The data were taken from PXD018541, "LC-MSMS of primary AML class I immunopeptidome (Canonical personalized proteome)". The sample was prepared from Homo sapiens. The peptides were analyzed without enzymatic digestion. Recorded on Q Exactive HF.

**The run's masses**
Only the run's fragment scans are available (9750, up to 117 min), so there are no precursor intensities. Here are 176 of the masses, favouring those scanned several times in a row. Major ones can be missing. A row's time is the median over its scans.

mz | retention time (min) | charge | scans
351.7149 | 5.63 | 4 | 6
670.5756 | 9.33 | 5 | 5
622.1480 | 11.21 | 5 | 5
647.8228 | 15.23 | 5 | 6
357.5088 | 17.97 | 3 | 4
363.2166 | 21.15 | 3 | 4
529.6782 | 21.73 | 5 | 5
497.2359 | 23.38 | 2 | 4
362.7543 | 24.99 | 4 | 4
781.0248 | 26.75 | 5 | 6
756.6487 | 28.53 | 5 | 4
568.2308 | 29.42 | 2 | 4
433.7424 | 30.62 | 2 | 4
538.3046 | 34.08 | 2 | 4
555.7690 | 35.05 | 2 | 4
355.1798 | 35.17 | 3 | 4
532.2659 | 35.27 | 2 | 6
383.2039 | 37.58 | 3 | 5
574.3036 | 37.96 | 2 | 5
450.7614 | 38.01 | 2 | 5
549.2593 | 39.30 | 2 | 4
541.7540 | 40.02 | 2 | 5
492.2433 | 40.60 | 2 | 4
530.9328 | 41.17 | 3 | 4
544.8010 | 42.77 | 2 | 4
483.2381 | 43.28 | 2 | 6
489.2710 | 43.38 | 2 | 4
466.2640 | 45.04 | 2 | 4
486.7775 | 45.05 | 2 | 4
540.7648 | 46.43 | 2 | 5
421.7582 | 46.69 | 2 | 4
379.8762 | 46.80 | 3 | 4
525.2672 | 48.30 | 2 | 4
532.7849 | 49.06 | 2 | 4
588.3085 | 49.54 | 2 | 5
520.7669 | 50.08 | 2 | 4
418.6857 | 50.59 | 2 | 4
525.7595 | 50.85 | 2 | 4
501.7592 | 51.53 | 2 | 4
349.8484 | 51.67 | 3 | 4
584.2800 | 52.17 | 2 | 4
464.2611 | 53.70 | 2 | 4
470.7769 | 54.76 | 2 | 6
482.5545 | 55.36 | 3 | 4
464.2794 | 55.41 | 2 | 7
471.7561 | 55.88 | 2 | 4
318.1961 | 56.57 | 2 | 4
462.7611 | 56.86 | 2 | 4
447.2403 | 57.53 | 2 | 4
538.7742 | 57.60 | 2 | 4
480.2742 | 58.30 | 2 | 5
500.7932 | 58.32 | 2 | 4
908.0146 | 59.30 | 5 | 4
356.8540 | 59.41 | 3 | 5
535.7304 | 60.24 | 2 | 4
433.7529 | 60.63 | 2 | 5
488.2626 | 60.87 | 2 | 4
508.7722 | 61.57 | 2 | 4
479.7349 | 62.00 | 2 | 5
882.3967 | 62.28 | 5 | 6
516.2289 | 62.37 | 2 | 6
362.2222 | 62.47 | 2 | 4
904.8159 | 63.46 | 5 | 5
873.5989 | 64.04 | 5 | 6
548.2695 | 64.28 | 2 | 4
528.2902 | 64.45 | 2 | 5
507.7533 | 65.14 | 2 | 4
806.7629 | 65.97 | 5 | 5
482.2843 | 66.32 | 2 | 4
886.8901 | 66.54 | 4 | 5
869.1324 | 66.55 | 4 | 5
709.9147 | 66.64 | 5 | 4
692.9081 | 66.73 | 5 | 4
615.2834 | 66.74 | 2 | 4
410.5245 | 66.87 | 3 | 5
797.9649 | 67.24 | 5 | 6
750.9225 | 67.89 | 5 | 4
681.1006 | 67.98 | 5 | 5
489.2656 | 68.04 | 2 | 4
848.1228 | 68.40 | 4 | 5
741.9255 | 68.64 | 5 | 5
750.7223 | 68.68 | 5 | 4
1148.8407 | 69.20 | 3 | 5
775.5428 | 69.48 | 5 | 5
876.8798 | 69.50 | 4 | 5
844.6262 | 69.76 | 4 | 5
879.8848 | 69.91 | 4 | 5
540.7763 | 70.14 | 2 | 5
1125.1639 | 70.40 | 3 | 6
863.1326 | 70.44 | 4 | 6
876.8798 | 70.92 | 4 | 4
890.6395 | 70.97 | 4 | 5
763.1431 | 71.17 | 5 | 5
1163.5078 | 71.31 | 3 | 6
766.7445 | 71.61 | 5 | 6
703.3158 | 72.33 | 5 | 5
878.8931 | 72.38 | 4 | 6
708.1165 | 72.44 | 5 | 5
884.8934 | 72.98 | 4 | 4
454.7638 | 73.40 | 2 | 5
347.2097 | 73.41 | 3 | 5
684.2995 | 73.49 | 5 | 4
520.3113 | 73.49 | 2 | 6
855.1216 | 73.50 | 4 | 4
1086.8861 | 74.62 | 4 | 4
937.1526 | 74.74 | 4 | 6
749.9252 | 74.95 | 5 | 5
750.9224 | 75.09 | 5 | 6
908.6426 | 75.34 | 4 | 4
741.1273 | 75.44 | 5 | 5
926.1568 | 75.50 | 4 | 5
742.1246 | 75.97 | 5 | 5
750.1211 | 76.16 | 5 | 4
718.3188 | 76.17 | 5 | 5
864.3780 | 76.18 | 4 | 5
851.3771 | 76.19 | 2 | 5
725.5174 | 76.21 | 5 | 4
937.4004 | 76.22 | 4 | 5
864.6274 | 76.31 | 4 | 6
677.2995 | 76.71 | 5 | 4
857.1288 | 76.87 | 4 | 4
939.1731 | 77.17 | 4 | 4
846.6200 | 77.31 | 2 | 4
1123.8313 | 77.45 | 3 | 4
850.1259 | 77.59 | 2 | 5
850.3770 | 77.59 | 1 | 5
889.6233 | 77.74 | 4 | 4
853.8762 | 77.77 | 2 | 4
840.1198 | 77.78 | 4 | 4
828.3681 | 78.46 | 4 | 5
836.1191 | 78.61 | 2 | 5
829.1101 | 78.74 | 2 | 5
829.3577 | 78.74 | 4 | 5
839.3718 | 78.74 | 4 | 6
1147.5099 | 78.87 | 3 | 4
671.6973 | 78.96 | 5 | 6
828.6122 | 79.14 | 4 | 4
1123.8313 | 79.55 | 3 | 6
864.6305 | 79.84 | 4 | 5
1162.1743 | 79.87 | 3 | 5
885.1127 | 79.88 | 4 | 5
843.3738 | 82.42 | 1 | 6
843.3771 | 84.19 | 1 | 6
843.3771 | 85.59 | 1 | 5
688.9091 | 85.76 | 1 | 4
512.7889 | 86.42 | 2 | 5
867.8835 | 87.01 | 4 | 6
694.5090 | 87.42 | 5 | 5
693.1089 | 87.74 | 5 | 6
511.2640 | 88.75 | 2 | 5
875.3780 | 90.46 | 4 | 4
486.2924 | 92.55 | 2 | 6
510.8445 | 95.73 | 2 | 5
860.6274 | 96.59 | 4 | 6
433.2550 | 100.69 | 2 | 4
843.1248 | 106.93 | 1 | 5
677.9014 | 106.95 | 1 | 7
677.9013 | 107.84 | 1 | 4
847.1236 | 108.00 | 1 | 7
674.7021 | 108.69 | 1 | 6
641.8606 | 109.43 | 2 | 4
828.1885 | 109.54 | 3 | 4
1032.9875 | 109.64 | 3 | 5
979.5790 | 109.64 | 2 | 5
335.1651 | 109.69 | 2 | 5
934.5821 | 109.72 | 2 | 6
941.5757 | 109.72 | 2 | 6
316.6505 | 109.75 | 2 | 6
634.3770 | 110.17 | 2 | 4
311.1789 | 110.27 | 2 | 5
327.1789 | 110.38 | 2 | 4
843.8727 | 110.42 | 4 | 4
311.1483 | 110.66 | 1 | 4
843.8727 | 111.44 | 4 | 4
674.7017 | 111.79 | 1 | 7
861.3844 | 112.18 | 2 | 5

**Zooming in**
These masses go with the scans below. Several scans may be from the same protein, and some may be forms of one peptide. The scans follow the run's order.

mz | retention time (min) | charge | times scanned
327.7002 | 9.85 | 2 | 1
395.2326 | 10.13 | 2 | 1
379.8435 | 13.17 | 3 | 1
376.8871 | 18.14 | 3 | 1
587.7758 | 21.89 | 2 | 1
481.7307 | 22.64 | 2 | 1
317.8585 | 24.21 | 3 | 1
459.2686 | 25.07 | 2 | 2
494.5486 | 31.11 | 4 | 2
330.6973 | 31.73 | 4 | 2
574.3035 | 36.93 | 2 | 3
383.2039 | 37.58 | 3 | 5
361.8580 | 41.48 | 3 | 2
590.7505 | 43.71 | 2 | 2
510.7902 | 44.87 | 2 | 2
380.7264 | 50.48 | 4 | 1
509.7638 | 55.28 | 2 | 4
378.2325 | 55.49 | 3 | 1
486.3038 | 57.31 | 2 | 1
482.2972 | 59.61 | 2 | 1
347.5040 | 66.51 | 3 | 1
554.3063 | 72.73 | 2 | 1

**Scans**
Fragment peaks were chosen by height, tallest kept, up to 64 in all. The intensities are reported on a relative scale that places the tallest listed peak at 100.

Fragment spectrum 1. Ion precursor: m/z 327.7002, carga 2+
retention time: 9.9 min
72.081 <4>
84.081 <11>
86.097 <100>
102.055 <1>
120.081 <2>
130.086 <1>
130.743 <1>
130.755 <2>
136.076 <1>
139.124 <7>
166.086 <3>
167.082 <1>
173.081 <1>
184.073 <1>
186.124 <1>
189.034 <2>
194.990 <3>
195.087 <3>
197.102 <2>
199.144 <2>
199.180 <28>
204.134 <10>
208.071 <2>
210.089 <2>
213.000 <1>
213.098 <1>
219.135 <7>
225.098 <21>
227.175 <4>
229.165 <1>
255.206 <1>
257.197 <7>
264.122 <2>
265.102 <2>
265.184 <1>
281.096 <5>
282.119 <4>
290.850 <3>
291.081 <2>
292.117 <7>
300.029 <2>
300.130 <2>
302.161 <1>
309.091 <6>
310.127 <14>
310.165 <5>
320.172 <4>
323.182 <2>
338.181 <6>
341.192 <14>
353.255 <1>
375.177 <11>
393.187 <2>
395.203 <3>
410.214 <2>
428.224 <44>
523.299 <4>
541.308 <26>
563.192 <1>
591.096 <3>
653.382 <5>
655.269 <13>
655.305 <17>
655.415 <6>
Matches:
  LLGGAGPA-(amid): fairly high
Protein: Synapse differentiation-inducing gene protein 1-like (SYNDIG1L, A6NDD5)
Assigned peaks:
86.097,imm L/I
186.124,y2
199.180,a2
227.175,b2
428.224,y6
541.308,y7

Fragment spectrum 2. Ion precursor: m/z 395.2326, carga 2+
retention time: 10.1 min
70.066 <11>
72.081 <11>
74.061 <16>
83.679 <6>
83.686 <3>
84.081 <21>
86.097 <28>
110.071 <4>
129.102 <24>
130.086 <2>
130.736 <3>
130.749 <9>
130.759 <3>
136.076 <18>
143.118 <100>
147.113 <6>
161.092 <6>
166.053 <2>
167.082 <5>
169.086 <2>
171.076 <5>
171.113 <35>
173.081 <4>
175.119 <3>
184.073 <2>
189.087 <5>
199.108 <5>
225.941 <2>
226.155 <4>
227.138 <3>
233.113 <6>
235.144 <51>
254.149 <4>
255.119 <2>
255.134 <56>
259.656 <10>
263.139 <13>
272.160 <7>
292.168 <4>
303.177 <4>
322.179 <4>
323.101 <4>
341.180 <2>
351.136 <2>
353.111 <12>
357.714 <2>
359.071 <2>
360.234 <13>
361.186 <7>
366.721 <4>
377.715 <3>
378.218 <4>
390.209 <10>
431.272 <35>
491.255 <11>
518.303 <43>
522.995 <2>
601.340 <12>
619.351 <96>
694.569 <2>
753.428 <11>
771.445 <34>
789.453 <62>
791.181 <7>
Matches:
  GLTSAGRK: high
Protein: Large ribosomal subunit protein eL15 (RPL15, P61313)
Assigned peaks:
74.061,imm T
84.081,imm K-NH3
86.097,imm L/I
129.102,y1-H2O
130.086,y1-NH3
143.118,a2
147.113,y1
161.092,int. TS-CO
171.076,int. TS-H2O
171.113,b2
189.087,int. TS
254.149,b3-H2O
259.656,y5++
272.160,b3
322.179,b7++
341.180,b4-H2O
357.714,y7-H2O++
360.234,y3
366.721,y7++
431.272,y4
518.303,y5
601.340,y6-H2O
619.351,y6
789.453,precursor

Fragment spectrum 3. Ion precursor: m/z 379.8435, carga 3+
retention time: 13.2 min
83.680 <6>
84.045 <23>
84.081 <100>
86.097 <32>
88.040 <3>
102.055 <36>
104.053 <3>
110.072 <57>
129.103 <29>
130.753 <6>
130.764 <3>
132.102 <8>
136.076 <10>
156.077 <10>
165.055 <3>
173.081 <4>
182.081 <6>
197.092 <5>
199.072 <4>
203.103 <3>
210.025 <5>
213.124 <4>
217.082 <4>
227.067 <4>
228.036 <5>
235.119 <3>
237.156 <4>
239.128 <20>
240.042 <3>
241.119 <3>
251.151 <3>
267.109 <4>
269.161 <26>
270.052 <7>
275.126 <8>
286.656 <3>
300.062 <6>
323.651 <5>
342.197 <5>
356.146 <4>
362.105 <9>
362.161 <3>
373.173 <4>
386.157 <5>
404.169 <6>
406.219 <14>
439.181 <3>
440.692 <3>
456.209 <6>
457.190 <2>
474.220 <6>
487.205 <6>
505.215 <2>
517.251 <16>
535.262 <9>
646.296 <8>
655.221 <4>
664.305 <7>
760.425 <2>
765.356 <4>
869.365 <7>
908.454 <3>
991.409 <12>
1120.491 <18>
Matches:
  KEDTEEHHL: high
Protein: Heterogeneous nuclear ribonucleoproteins A2/B1 (HNRNPA2B1, P22626) (or a close relative)
Assigned peaks:
84.045,imm E-H2O
84.081,imm K-NH3
86.097,imm L/I
88.040,imm D
102.055,imm E
110.072,imm H
132.102,y1
241.119,b2-NH3
251.151,y2-H2O
269.161,y2
323.651,y5-H2O++
356.146,b3-NH3
373.173,b3
386.157,int. EHH-H2O
404.169,int. EHH
406.219,y3
440.692,y7++
456.209,b4-H2O
457.190,b4-NH3
474.220,b4
505.215,y8++
517.251,y4-H2O
535.262,y4
646.296,y5-H2O
664.305,y5
765.356,y6
869.365,b7
991.409,y8-H2O

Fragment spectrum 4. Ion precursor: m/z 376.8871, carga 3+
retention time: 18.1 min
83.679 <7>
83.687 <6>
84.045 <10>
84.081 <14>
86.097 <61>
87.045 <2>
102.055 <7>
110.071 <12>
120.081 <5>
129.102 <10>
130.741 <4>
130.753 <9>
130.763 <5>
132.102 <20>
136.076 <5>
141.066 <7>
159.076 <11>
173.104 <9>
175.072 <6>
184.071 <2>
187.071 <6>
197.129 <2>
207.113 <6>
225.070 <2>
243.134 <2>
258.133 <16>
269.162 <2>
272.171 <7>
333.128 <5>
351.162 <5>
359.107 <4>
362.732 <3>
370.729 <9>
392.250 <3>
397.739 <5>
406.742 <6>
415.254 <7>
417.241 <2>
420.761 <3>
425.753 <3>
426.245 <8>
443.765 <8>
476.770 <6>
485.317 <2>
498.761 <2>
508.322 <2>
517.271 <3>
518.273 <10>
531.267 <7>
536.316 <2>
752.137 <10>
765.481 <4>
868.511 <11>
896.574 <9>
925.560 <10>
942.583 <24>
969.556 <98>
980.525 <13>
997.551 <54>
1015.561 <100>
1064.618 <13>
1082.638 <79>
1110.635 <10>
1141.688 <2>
Matches:
  GELRRKQEL: high
Protein: E3 ubiquitin-protein ligase TRIM21 (TRIM21, P19474)
Assigned peaks:
84.045,imm E-H2O
84.081,imm K-NH3
86.097,imm L/I
102.055,imm E
132.102,y1
159.076,a2
187.071,b2
243.134,y2-H2O
370.729,b6++
406.742,y6-NH3++
415.254,y6++
425.753,b7-H2O++
426.245,b7-NH3++
536.316,y8++
868.511,b7
925.560,y7-NH3
942.583,y7
969.556,a8
980.525,b8-NH3
997.551,b8

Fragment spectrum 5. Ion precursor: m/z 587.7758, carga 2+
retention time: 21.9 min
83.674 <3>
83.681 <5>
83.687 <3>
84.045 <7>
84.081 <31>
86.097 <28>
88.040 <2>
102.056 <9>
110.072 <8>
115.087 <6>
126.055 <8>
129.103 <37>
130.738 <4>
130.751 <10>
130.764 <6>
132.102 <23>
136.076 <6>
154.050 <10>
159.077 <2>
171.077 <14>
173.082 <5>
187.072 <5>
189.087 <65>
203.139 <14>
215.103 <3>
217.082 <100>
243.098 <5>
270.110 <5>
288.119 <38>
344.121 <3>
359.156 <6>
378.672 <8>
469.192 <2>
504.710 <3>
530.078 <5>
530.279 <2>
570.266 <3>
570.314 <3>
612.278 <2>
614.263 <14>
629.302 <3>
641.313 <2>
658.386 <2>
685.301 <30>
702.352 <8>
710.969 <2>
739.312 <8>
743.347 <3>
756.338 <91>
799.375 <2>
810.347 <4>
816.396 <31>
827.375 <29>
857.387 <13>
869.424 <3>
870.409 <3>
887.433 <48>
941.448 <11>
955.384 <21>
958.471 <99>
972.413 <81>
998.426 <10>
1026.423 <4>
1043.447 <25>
Matches:
  SEAANRNNDAL: high
Protein: Vimentin (VIM, P08670)
Assigned peaks:
84.045,imm E-H2O
86.097,imm L/I
88.040,imm D
102.056,imm E
132.102,y1
159.077,int. DA-CO
187.072,int. DA
189.087,a2
203.139,y2
217.082,b2
270.110,b3-H2O
288.119,b3
344.121,int. NND
359.156,b4
612.278,b6-NH3
629.302,b6
702.352,y6
743.347,b7
799.375,y7-NH3
816.396,y7
857.387,b8
869.424,y8-H2O
870.409,y8-NH3
887.433,y8
941.448,y9-NH3
955.384,b9-NH3
958.471,y9
972.413,b9
1026.423,b10-NH3
1043.447,b10

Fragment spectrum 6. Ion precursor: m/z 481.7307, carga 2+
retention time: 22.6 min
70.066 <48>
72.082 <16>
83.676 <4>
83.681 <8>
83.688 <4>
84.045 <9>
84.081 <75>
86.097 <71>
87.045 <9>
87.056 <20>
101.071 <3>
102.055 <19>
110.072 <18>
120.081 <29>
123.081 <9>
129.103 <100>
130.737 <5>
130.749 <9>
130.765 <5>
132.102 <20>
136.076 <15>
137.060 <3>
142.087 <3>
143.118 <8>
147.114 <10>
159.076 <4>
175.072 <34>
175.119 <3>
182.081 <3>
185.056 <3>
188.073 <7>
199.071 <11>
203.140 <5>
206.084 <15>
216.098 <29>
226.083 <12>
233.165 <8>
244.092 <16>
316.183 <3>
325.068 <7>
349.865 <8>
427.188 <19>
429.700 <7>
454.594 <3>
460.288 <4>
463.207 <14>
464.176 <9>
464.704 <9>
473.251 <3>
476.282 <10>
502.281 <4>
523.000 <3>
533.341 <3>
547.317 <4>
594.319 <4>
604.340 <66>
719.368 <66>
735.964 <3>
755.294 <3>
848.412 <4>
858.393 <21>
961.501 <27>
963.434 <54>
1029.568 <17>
Matches:
  NEDGSRTAL: high
Protein: DNA-directed RNA polymerase I subunit RPA1 (POLR1A, O95602)
Assigned peaks:
84.045,imm E-H2O
86.097,imm L/I
87.056,a1
102.055,imm E
132.102,y1
203.140,y2
216.098,a2
226.083,b2-H2O
244.092,b2
460.288,y4
547.317,y5
604.340,y6
719.368,y7
848.412,y8

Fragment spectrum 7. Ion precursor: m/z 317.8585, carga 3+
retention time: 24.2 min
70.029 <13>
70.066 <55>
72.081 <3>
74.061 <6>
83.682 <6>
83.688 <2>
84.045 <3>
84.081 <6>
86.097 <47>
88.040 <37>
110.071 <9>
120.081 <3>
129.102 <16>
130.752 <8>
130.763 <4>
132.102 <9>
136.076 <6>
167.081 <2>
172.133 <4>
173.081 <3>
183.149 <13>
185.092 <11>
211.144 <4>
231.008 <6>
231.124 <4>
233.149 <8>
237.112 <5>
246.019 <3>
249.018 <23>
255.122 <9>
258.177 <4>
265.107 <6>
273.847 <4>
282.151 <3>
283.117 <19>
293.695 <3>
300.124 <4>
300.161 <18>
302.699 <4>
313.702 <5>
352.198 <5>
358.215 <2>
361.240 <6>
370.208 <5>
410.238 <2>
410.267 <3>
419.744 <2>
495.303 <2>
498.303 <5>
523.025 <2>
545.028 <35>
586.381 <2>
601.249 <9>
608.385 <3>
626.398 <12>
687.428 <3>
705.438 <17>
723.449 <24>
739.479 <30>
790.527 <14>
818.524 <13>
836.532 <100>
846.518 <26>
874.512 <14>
Matches:
  DPLKKHTL: high
Protein: General transcription factor 3C polypeptide 1 (GTF3C1, Q12789)
Assigned peaks:
70.066,imm P
74.061,imm T
84.081,imm K-NH3
86.097,imm L/I
88.040,a1
110.071,imm H
132.102,y1
183.149,int. PL-CO
185.092,a2
211.144,int. PL
233.149,y2
313.702,y5++
352.198,y3-H2O
361.240,y6-H2O++
370.208,y3
495.303,int. KKHT
498.303,y4
608.385,y5-H2O
626.398,y5
705.438,int. PLKKHT
739.479,y6
818.524,y7-H2O
836.532,y7

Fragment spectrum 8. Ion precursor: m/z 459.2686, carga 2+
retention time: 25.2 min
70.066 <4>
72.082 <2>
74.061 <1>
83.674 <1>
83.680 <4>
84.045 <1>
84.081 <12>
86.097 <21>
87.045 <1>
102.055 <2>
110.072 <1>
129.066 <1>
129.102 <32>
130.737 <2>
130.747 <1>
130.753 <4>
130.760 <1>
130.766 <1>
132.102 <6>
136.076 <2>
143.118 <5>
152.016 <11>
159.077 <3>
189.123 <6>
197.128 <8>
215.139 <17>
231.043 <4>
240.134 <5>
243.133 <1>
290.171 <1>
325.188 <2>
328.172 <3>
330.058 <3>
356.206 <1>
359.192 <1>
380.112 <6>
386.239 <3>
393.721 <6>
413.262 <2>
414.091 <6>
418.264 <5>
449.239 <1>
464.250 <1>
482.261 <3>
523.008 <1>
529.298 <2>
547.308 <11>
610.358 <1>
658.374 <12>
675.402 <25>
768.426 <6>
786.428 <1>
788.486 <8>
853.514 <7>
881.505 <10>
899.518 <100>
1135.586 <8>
Matches:
  EIKEKTGL: high
Protein: Pre-B-cell leukemia transcription factor 2 (PBX2, P40425) (or a close relative)
Assigned peaks:
74.061,imm T
84.045,imm E-H2O
84.081,imm K-NH3
86.097,imm L/I
102.055,a1
132.102,y1
189.123,y2
215.139,a2
243.133,b2
290.171,y3
356.206,b6-H2O++
359.192,int. EKT
386.239,int. KEK
393.721,b7++
418.264,y4
482.261,b4-H2O
529.298,y5-H2O
547.308,y5
610.358,b5-H2O
658.374,y6-NH3
675.402,y6
768.426,b7-H2O
786.428,b7
788.486,y7

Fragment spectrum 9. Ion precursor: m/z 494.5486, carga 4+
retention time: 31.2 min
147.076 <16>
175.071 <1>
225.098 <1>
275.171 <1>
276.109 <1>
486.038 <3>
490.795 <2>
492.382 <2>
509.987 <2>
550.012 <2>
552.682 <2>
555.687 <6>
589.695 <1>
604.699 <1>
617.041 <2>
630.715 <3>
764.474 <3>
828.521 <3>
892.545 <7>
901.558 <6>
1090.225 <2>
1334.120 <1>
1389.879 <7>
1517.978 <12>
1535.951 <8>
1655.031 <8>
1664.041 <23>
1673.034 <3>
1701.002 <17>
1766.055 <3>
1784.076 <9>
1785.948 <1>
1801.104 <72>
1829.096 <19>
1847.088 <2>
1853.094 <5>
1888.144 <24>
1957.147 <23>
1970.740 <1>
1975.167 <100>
Matches:
  SSHKTFRIKRFLAKKQ: fairly high
Protein: Large ribosomal subunit protein eL39 (RPL39, P62891)
Assigned peaks:
147.076,y1
175.071,b2
225.098,int. SH
275.171,y2
892.545,y14-NH3++
1535.951,y12
1664.041,y13
1701.002,b14
1784.076,y14-NH3
1801.104,y14
1829.096,b15
1888.144,y15
1975.167,precursor

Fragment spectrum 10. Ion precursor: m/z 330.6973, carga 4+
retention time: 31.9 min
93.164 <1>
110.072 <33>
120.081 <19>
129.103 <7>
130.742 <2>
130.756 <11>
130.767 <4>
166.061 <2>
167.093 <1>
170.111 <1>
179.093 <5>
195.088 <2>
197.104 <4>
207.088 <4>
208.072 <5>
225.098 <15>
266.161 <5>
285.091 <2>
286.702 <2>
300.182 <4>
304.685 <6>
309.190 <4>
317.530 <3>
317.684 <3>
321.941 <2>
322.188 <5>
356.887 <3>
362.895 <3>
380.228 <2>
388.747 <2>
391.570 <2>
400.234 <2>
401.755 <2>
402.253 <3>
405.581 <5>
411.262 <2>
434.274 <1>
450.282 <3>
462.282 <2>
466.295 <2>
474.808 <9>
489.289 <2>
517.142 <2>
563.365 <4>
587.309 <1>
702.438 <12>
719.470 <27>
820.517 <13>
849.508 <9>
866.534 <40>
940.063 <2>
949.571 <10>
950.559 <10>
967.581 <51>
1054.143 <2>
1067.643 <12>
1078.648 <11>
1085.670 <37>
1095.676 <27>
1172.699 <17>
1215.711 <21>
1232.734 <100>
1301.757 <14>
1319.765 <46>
Matches:
  SHKTFRIKRF: high
Protein: Large ribosomal subunit protein eL39 (RPL39, P62891)
Assigned peaks:
110.072,imm H
120.081,imm F
197.104,a2
207.088,b2-H2O
225.098,b2
266.161,int. HK
322.188,y2
450.282,y3
563.365,y4
702.438,y5-NH3
719.470,y5
849.508,y6-NH3
866.534,y6
949.571,y7-H2O
950.559,y7-NH3
967.581,y7
1078.648,y8-NH3
1095.676,y8
1215.711,y9-NH3
1232.734,y9
1319.765,precursor

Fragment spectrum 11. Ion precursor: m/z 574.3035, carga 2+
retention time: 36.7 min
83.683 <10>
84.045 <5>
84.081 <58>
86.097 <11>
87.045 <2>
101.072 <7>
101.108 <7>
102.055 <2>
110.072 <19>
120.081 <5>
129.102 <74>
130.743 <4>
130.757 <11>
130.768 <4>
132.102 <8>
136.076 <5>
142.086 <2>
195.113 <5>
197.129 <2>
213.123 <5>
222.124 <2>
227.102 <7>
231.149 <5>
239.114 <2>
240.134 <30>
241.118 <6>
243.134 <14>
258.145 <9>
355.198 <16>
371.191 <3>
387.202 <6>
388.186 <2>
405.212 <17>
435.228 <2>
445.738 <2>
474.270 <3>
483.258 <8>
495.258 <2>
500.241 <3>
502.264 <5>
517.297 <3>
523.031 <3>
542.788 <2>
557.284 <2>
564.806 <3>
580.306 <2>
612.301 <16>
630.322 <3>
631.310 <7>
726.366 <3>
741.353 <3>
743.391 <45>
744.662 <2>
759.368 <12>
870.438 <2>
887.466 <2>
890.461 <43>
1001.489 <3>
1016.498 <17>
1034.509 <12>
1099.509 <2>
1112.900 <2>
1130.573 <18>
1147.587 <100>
Matches:
  KEFPEKQEL: high
Protein: Protein zer-1 homolog (ZER1, Q7Z7L7)
Assigned peaks:
84.045,imm E-H2O
84.081,imm K-NH3
86.097,imm L/I
101.072,imm Q
101.108,a1
102.055,imm E
120.081,imm F
132.102,y1
240.134,b2-H2O
241.118,b2-NH3
243.134,y2-H2O
258.145,b2
355.198,int. PEK
371.191,y3-H2O
387.202,b3-H2O
388.186,b3-NH3
405.212,b3
435.228,b7-H2O++
445.738,y7++
474.270,a4
483.258,int. PEKQ
500.241,b8-NH3++
502.264,b4
517.297,y4
612.301,int. PEKQE
631.310,b5
726.366,y6-NH3
743.391,y6
870.438,b7-NH3
887.466,b7
890.461,y7
1001.489,y8-H2O
1016.498,b8

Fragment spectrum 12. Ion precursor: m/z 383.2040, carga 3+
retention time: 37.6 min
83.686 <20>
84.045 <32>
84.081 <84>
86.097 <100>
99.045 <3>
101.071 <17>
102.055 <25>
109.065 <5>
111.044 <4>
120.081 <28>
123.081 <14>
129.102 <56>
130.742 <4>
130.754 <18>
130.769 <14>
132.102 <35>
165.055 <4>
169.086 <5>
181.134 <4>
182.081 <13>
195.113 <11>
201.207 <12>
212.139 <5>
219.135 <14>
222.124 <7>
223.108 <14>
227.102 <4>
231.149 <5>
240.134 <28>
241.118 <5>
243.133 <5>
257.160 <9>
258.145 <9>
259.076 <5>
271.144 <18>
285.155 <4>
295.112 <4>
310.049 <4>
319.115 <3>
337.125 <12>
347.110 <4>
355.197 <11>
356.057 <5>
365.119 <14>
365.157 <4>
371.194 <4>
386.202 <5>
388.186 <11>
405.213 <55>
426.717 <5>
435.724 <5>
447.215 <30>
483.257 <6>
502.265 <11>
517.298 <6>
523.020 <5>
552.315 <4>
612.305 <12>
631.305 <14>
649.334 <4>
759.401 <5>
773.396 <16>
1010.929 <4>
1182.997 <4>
Same neutral mass as scan 11, at another charge. The peaks in common include scan 11's b2, b3, b4, b5, y1 and y4.
Matches:
  KEFPEKQEL: high
Protein: Protein zer-1 homolog (ZER1, Q7Z7L7)
Assigned peaks:
84.045,imm E-H2O
84.081,imm K-NH3
86.097,imm L/I
101.071,imm Q
102.055,imm E
120.081,imm F
132.102,y1
240.134,b2-H2O
241.118,b2-NH3
243.133,y2-H2O
258.145,b2
355.197,int. PEK
371.194,y3-H2O
386.202,int. EKQ
388.186,b3-NH3
405.213,b3
435.724,b7-NH3++
483.257,int. PEKQ
502.265,b4
517.298,y4
631.305,b5
759.401,b6

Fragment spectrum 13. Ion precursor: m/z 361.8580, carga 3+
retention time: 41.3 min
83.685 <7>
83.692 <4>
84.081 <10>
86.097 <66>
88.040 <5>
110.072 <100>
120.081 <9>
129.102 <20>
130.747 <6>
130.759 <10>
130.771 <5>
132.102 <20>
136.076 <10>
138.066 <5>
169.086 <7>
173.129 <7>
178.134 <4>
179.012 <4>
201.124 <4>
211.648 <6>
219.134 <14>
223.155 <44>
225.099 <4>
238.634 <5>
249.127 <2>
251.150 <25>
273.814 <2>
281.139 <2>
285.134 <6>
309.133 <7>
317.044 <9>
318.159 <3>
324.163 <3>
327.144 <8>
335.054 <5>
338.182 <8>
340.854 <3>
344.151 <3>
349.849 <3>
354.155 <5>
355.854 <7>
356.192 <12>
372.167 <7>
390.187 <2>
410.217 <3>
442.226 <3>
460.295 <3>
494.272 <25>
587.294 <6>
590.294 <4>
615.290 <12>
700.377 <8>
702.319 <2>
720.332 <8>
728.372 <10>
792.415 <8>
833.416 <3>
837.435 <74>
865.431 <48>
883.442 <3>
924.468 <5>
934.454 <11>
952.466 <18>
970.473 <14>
Matches:
  HIKDSFHSL: high
Protein: Protein max (MAX, P61244)
Assigned peaks:
84.081,imm K-NH3
86.097,imm L/I
88.040,imm D
110.072,imm H
120.081,imm F
132.102,y1
201.124,y2-H2O
219.134,y2
223.155,a2
225.099,int. HS
238.634,b4-H2O++
251.150,b2
285.134,int. FH
338.182,y3-H2O
354.155,int. SFH-H2O
355.854,precursor-H2O+++
356.192,y3
372.167,int. SFH
494.272,b4
590.294,y5
700.377,a6
728.372,b6
833.416,y7
837.435,a7
865.431,b7
924.468,a8
934.454,b8-H2O
952.466,b8

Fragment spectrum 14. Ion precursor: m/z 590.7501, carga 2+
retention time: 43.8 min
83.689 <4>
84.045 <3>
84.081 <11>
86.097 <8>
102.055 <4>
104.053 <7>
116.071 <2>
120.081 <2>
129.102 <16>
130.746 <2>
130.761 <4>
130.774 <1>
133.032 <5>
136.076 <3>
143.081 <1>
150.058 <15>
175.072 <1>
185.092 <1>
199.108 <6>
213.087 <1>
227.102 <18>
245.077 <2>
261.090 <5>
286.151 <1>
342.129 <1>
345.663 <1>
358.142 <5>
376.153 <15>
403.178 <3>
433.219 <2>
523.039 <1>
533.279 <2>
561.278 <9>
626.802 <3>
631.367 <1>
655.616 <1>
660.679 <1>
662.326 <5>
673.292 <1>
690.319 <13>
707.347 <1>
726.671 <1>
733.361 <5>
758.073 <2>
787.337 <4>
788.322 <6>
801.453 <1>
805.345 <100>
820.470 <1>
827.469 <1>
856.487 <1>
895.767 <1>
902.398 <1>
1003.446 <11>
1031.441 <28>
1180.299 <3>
Matches:
  REFQEDPEM: high
Protein: Dedicator of cytokinesis protein 8 (DOCK8, Q8NF50)
Assigned peaks:
84.045,imm E-H2O
102.055,imm E
104.053,imm M
120.081,imm F
150.058,y1
185.092,int. DP-CO
199.108,int. PE-CO
213.087,int. DP
227.102,int. PE
245.077,int. ED
261.090,y2-H2O
286.151,b2
342.129,int. EDP
345.663,b5++
358.142,y3-H2O
376.153,y3
403.178,b6++
433.219,b3
533.279,a4
561.278,b4
662.326,a5
673.292,b5-NH3
690.319,b5
787.337,b6-H2O
788.322,b6-NH3
805.345,b6
902.398,b7
1003.446,a8
1031.441,b8

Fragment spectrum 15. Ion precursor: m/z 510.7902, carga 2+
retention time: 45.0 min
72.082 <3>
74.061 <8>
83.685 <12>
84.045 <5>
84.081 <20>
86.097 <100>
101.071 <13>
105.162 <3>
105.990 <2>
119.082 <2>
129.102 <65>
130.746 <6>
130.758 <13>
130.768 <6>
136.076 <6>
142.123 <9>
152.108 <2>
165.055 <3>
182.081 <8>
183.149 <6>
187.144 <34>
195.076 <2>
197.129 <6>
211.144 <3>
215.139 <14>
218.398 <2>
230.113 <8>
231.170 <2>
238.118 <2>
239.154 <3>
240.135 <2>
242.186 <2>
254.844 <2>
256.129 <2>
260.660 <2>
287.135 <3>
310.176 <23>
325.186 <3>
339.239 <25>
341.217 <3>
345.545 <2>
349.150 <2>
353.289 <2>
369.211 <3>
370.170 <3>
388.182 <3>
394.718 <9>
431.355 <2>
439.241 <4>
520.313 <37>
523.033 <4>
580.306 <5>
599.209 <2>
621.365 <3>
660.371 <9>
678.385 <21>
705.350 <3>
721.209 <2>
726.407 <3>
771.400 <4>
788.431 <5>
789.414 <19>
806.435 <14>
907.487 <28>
Matches:
  ITQGTPLKY: high
Protein: Nuclear receptor corepressor 2 (NCOR2, Q9Y618)
Assigned peaks:
74.061,imm T
84.045,imm Q-NH3
84.081,imm K-NH3
86.097,imm L/I
101.071,imm Q
136.076,imm Y
182.081,y1
183.149,int. PL-CO
187.144,a2
197.129,b2-H2O
211.144,int. PL
215.139,b2
230.113,int. TQ
238.118,int. GTP-H2O
242.186,int. LK
256.129,int. GTP
260.660,y4++
287.135,int. TQG
310.176,y2
325.186,b3-H2O
339.239,int. PLK
369.211,int. GTPL
388.182,int. TQGT
394.718,y7-H2O++
520.313,y4
580.306,b6-H2O
621.365,y5
660.371,y6-H2O
678.385,y6
788.431,y7-H2O
789.414,y7-NH3
806.435,y7
907.487,y8

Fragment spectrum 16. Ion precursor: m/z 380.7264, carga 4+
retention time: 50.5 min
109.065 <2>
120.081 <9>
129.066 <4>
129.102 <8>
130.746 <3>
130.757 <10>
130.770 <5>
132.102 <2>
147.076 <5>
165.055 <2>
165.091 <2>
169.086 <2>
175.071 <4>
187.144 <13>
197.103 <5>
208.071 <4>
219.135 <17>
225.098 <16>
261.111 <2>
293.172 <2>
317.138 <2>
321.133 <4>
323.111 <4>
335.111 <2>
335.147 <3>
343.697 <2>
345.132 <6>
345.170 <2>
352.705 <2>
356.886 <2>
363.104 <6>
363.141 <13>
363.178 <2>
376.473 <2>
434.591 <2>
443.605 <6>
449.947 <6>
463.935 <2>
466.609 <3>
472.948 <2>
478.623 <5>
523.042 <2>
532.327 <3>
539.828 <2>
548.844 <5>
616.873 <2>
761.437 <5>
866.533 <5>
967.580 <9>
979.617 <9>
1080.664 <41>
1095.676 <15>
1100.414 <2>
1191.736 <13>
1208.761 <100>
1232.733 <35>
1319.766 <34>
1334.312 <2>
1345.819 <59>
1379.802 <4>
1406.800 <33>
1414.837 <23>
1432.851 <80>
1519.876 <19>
Relative to scan 9, this peptide measures about 455.29 Da lighter. Recurring here: that scan's b2. Moved by the same mass: scan 9's y12 to 1080.664 (y8 here), y13 to 1208.761 (y9 here), y14 to 1345.819 (y10 here), y15 to 1432.851 (y11 here).
Matches:
  SSHKTFRIKRFL: high
Protein: Large ribosomal subunit protein eL39 (RPL39, P62891)
Assigned peaks:
120.081,imm F
132.102,y1
147.076,a2
175.071,b2
197.103,int. SH-CO
225.098,int. SH
376.473,precursor-NH3++++
532.327,y8-NH3++
979.617,y7
1080.664,y8
1191.736,y9-NH3
1208.761,y9
1345.819,y10
1414.837,y11-H2O
1432.851,y11
1519.876,precursor

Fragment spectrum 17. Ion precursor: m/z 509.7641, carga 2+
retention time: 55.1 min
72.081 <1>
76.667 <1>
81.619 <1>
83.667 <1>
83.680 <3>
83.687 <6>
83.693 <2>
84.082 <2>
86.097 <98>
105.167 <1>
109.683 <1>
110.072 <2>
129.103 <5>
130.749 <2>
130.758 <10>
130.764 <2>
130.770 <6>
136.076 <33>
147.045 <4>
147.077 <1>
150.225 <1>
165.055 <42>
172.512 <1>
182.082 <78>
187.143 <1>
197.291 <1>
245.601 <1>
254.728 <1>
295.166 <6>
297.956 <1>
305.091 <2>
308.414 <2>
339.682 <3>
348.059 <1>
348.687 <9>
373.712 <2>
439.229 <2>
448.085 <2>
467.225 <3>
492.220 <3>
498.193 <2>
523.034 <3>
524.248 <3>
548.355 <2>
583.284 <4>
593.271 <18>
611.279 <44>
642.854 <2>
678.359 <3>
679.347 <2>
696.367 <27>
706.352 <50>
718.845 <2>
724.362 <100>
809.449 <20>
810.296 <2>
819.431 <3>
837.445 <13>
Matches:
  ITDHGSLIY: high
Protein: E3 ubiquitin-protein ligase TRIM21 (TRIM21, P19474)
Assigned peaks:
86.097,imm L/I
110.072,imm H
136.076,imm Y
182.082,y1
187.143,a2
295.166,y2
439.229,a4
467.225,b4
524.248,b5
583.284,a6
593.271,b6-H2O
611.279,b6
696.367,a7
706.352,b7-H2O
724.362,b7
809.449,a8
819.431,b8-H2O
837.445,b8

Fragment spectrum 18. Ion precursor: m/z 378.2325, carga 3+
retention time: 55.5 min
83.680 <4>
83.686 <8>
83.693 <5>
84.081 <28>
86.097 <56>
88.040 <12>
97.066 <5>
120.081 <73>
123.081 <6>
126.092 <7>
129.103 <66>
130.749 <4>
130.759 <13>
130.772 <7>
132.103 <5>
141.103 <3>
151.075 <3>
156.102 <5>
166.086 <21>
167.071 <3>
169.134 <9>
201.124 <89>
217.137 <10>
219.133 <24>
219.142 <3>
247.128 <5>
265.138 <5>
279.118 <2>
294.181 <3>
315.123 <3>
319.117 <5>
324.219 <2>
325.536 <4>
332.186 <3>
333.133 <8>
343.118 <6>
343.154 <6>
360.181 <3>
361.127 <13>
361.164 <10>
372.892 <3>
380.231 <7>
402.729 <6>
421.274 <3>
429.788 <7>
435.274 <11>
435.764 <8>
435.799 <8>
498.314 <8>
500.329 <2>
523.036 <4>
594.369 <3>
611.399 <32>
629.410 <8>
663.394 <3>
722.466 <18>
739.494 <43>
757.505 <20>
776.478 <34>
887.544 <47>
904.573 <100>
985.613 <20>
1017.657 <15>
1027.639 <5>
Matches:
  DIKIRVNKF: high
Protein: DNA (cytosine-5)-methyltransferase 1 (DNMT1, P26358)
Assigned peaks:
84.081,imm K-NH3
86.097,imm L/I
88.040,a1
120.081,imm F
166.086,y1
201.124,a2
294.181,y2
380.231,y6-NH3++
498.314,int. RVNK
663.394,y5
776.478,y6
887.544,y7-NH3
904.573,y7
1017.657,y8

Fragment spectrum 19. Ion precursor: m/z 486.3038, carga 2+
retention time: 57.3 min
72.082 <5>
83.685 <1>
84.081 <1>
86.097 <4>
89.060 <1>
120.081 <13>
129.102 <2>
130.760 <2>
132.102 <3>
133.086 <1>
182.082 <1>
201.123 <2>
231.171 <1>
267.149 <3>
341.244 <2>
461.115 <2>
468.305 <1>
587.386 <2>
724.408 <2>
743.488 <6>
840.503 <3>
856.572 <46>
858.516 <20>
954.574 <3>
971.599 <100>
Matches:
  DLRTRVVL: high
Protein: Beta-glucuronidase (GUSB, P08236)
Assigned peaks:
72.082,imm V
86.097,imm L/I
132.102,y1
201.123,a2
231.171,y2
587.386,y5
724.408,b6-NH3
743.488,y6
840.503,b7
856.572,y7
971.599,precursor

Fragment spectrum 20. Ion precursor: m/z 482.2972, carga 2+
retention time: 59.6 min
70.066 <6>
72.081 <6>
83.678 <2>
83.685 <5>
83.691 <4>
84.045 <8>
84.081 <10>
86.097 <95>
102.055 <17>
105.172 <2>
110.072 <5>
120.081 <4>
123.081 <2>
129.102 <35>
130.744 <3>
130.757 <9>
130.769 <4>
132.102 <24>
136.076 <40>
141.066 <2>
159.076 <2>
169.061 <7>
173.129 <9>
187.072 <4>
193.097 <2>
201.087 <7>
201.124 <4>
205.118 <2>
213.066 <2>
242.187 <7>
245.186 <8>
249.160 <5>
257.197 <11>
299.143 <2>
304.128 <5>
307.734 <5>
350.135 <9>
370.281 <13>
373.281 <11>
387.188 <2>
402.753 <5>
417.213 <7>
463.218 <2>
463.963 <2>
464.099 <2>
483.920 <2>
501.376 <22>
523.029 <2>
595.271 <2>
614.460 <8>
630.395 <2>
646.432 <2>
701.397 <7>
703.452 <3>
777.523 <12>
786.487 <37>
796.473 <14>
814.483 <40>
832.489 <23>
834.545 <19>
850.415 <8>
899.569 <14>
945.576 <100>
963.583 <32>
Matches:
  EGYIKKLL: high
Protein: Serine/threonine-protein phosphatase 4 regulatory subunit 3A (PPP4R3A, Q6IN85) (or a close relative)
Assigned peaks:
84.045,imm E-H2O
84.081,imm K-NH3
86.097,imm L/I
102.055,a1
132.102,y1
136.076,imm Y
159.076,a2
169.061,b2-H2O
187.072,b2
242.187,int. IK
245.186,y2
257.197,int. KK
307.734,y5++
350.135,b3
370.281,int. IKK
373.281,y3
463.218,b4
501.376,y4
614.460,y5
701.397,b6-H2O
777.523,y6
814.483,b7-H2O
832.489,b7
834.545,y7
963.583,precursor

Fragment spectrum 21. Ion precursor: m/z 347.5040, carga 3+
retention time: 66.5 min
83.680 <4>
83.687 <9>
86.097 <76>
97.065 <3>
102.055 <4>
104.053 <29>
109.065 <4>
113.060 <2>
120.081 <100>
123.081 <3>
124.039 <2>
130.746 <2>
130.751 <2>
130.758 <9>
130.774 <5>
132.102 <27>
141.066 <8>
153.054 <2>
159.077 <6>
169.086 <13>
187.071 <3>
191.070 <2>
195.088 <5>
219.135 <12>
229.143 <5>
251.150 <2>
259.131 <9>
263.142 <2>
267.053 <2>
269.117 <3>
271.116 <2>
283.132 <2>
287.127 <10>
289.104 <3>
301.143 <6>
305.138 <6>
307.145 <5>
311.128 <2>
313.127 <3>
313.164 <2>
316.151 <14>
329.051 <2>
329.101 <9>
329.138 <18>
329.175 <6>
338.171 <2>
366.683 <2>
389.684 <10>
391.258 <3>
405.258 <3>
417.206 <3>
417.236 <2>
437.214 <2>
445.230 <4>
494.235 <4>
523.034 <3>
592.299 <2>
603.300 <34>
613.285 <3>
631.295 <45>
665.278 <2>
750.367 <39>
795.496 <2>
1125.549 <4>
Matches:
  GELHGHFML: high
Protein: Zinc finger protein 428 (ZNF428, Q96B54)
Assigned peaks:
86.097,imm L/I
102.055,imm E
104.053,imm M
120.081,imm F
132.102,y1
159.077,a2
187.071,b2
195.088,int. HG
251.150,int. LH
263.142,y2
307.145,b6-H2O++
316.151,b6++
389.684,b7++
437.214,b4
445.230,int. LHGH
494.235,b5
603.300,a6
613.285,b6-H2O
631.295,b6

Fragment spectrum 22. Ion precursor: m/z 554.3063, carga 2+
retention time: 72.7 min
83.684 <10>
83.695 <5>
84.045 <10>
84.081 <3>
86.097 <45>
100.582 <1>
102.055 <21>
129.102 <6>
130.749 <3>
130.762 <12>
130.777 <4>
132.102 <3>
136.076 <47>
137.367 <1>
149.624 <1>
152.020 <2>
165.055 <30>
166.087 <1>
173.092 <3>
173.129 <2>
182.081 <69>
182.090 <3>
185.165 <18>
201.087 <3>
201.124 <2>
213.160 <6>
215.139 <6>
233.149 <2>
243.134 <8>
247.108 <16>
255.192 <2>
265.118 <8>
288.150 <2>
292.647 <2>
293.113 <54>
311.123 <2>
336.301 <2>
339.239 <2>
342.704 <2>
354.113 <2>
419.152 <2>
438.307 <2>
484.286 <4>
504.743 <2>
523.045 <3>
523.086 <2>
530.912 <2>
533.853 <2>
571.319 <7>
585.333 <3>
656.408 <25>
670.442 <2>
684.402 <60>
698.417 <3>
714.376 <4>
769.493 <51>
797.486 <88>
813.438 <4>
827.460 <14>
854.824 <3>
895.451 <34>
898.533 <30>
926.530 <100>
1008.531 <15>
Matches:
  VLDRSLLEY: high
Protein: E3 ubiquitin-protein ligase RNF125 (RNF125, Q96EQ8)
Assigned peaks:
84.045,imm E-H2O
86.097,imm L/I
102.055,imm E
136.076,imm Y
173.129,int. SL-CO
182.081,y1
185.165,a2
201.124,int. SL
213.160,b2
215.139,int. LE-CO
243.134,int. LE
293.113,y2-H2O
311.123,y2
342.704,b6++
484.286,b4
571.319,b5
656.408,a6
684.402,b6
769.493,a7
797.486,b7
895.451,y7
898.533,a8
926.530,b8
1008.531,y8

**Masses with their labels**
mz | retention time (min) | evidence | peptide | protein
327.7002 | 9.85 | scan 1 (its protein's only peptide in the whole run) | LLGGAGPA-(amid) | SYNDIG1L (rests on one peptide)
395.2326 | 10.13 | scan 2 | GLTSAGRK | RPL15
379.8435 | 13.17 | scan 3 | KEDTEEHHL | HNRNPA2B1 (or a close relative)
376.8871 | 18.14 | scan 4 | GELRRKQEL | TRIM21
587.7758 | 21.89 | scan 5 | SEAANRNNDAL | VIM
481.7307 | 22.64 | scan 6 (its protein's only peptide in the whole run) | NEDGSRTAL | POLR1A (rests on one peptide)
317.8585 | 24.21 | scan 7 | DPLKKHTL | GTF3C1
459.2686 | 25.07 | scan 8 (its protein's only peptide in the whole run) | EIKEKTGL | PBX2 (or a close relative) (rests on one peptide)
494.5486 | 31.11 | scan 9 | SSHKTFRIKRFLAKKQ | RPL39
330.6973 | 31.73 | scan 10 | SHKTFRIKRF | RPL39
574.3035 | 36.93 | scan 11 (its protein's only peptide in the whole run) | KEFPEKQEL | ZER1 (rests on one peptide)
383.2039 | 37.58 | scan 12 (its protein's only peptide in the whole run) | KEFPEKQEL | ZER1 (rests on one peptide)
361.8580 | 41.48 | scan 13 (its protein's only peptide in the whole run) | HIKDSFHSL | MAX (rests on one peptide)
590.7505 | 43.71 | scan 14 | REFQEDPEM | DOCK8
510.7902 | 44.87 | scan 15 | ITQGTPLKY | NCOR2
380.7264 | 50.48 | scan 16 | SSHKTFRIKRFL | RPL39
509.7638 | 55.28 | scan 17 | ITDHGSLIY | TRIM21
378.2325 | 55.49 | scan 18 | DIKIRVNKF | DNMT1
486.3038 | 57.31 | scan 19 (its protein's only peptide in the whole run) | DLRTRVVL | GUSB (rests on one peptide)
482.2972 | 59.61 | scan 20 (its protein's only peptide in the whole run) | EGYIKKLL | PPP4R3A (or a close relative) (rests on one peptide)
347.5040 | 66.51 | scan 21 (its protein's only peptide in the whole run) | GELHGHFML | ZNF428 (rests on one peptide)
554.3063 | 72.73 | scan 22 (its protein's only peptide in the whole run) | VLDRSLLEY | RNF125 (rests on one peptide)

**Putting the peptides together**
- Scans 4 and 17: 2 peptides of E3 ubiquitin-protein ligase TRIM21 (TRIM21, P19474). These scans cover residues 144-152 and 423-431 of its 475 residues.
- Scans 9, 10 and 16: 3 peptides of Large ribosomal subunit protein eL39 (RPL39, P62891). These scans cover residues 2-17 of its 51 residues.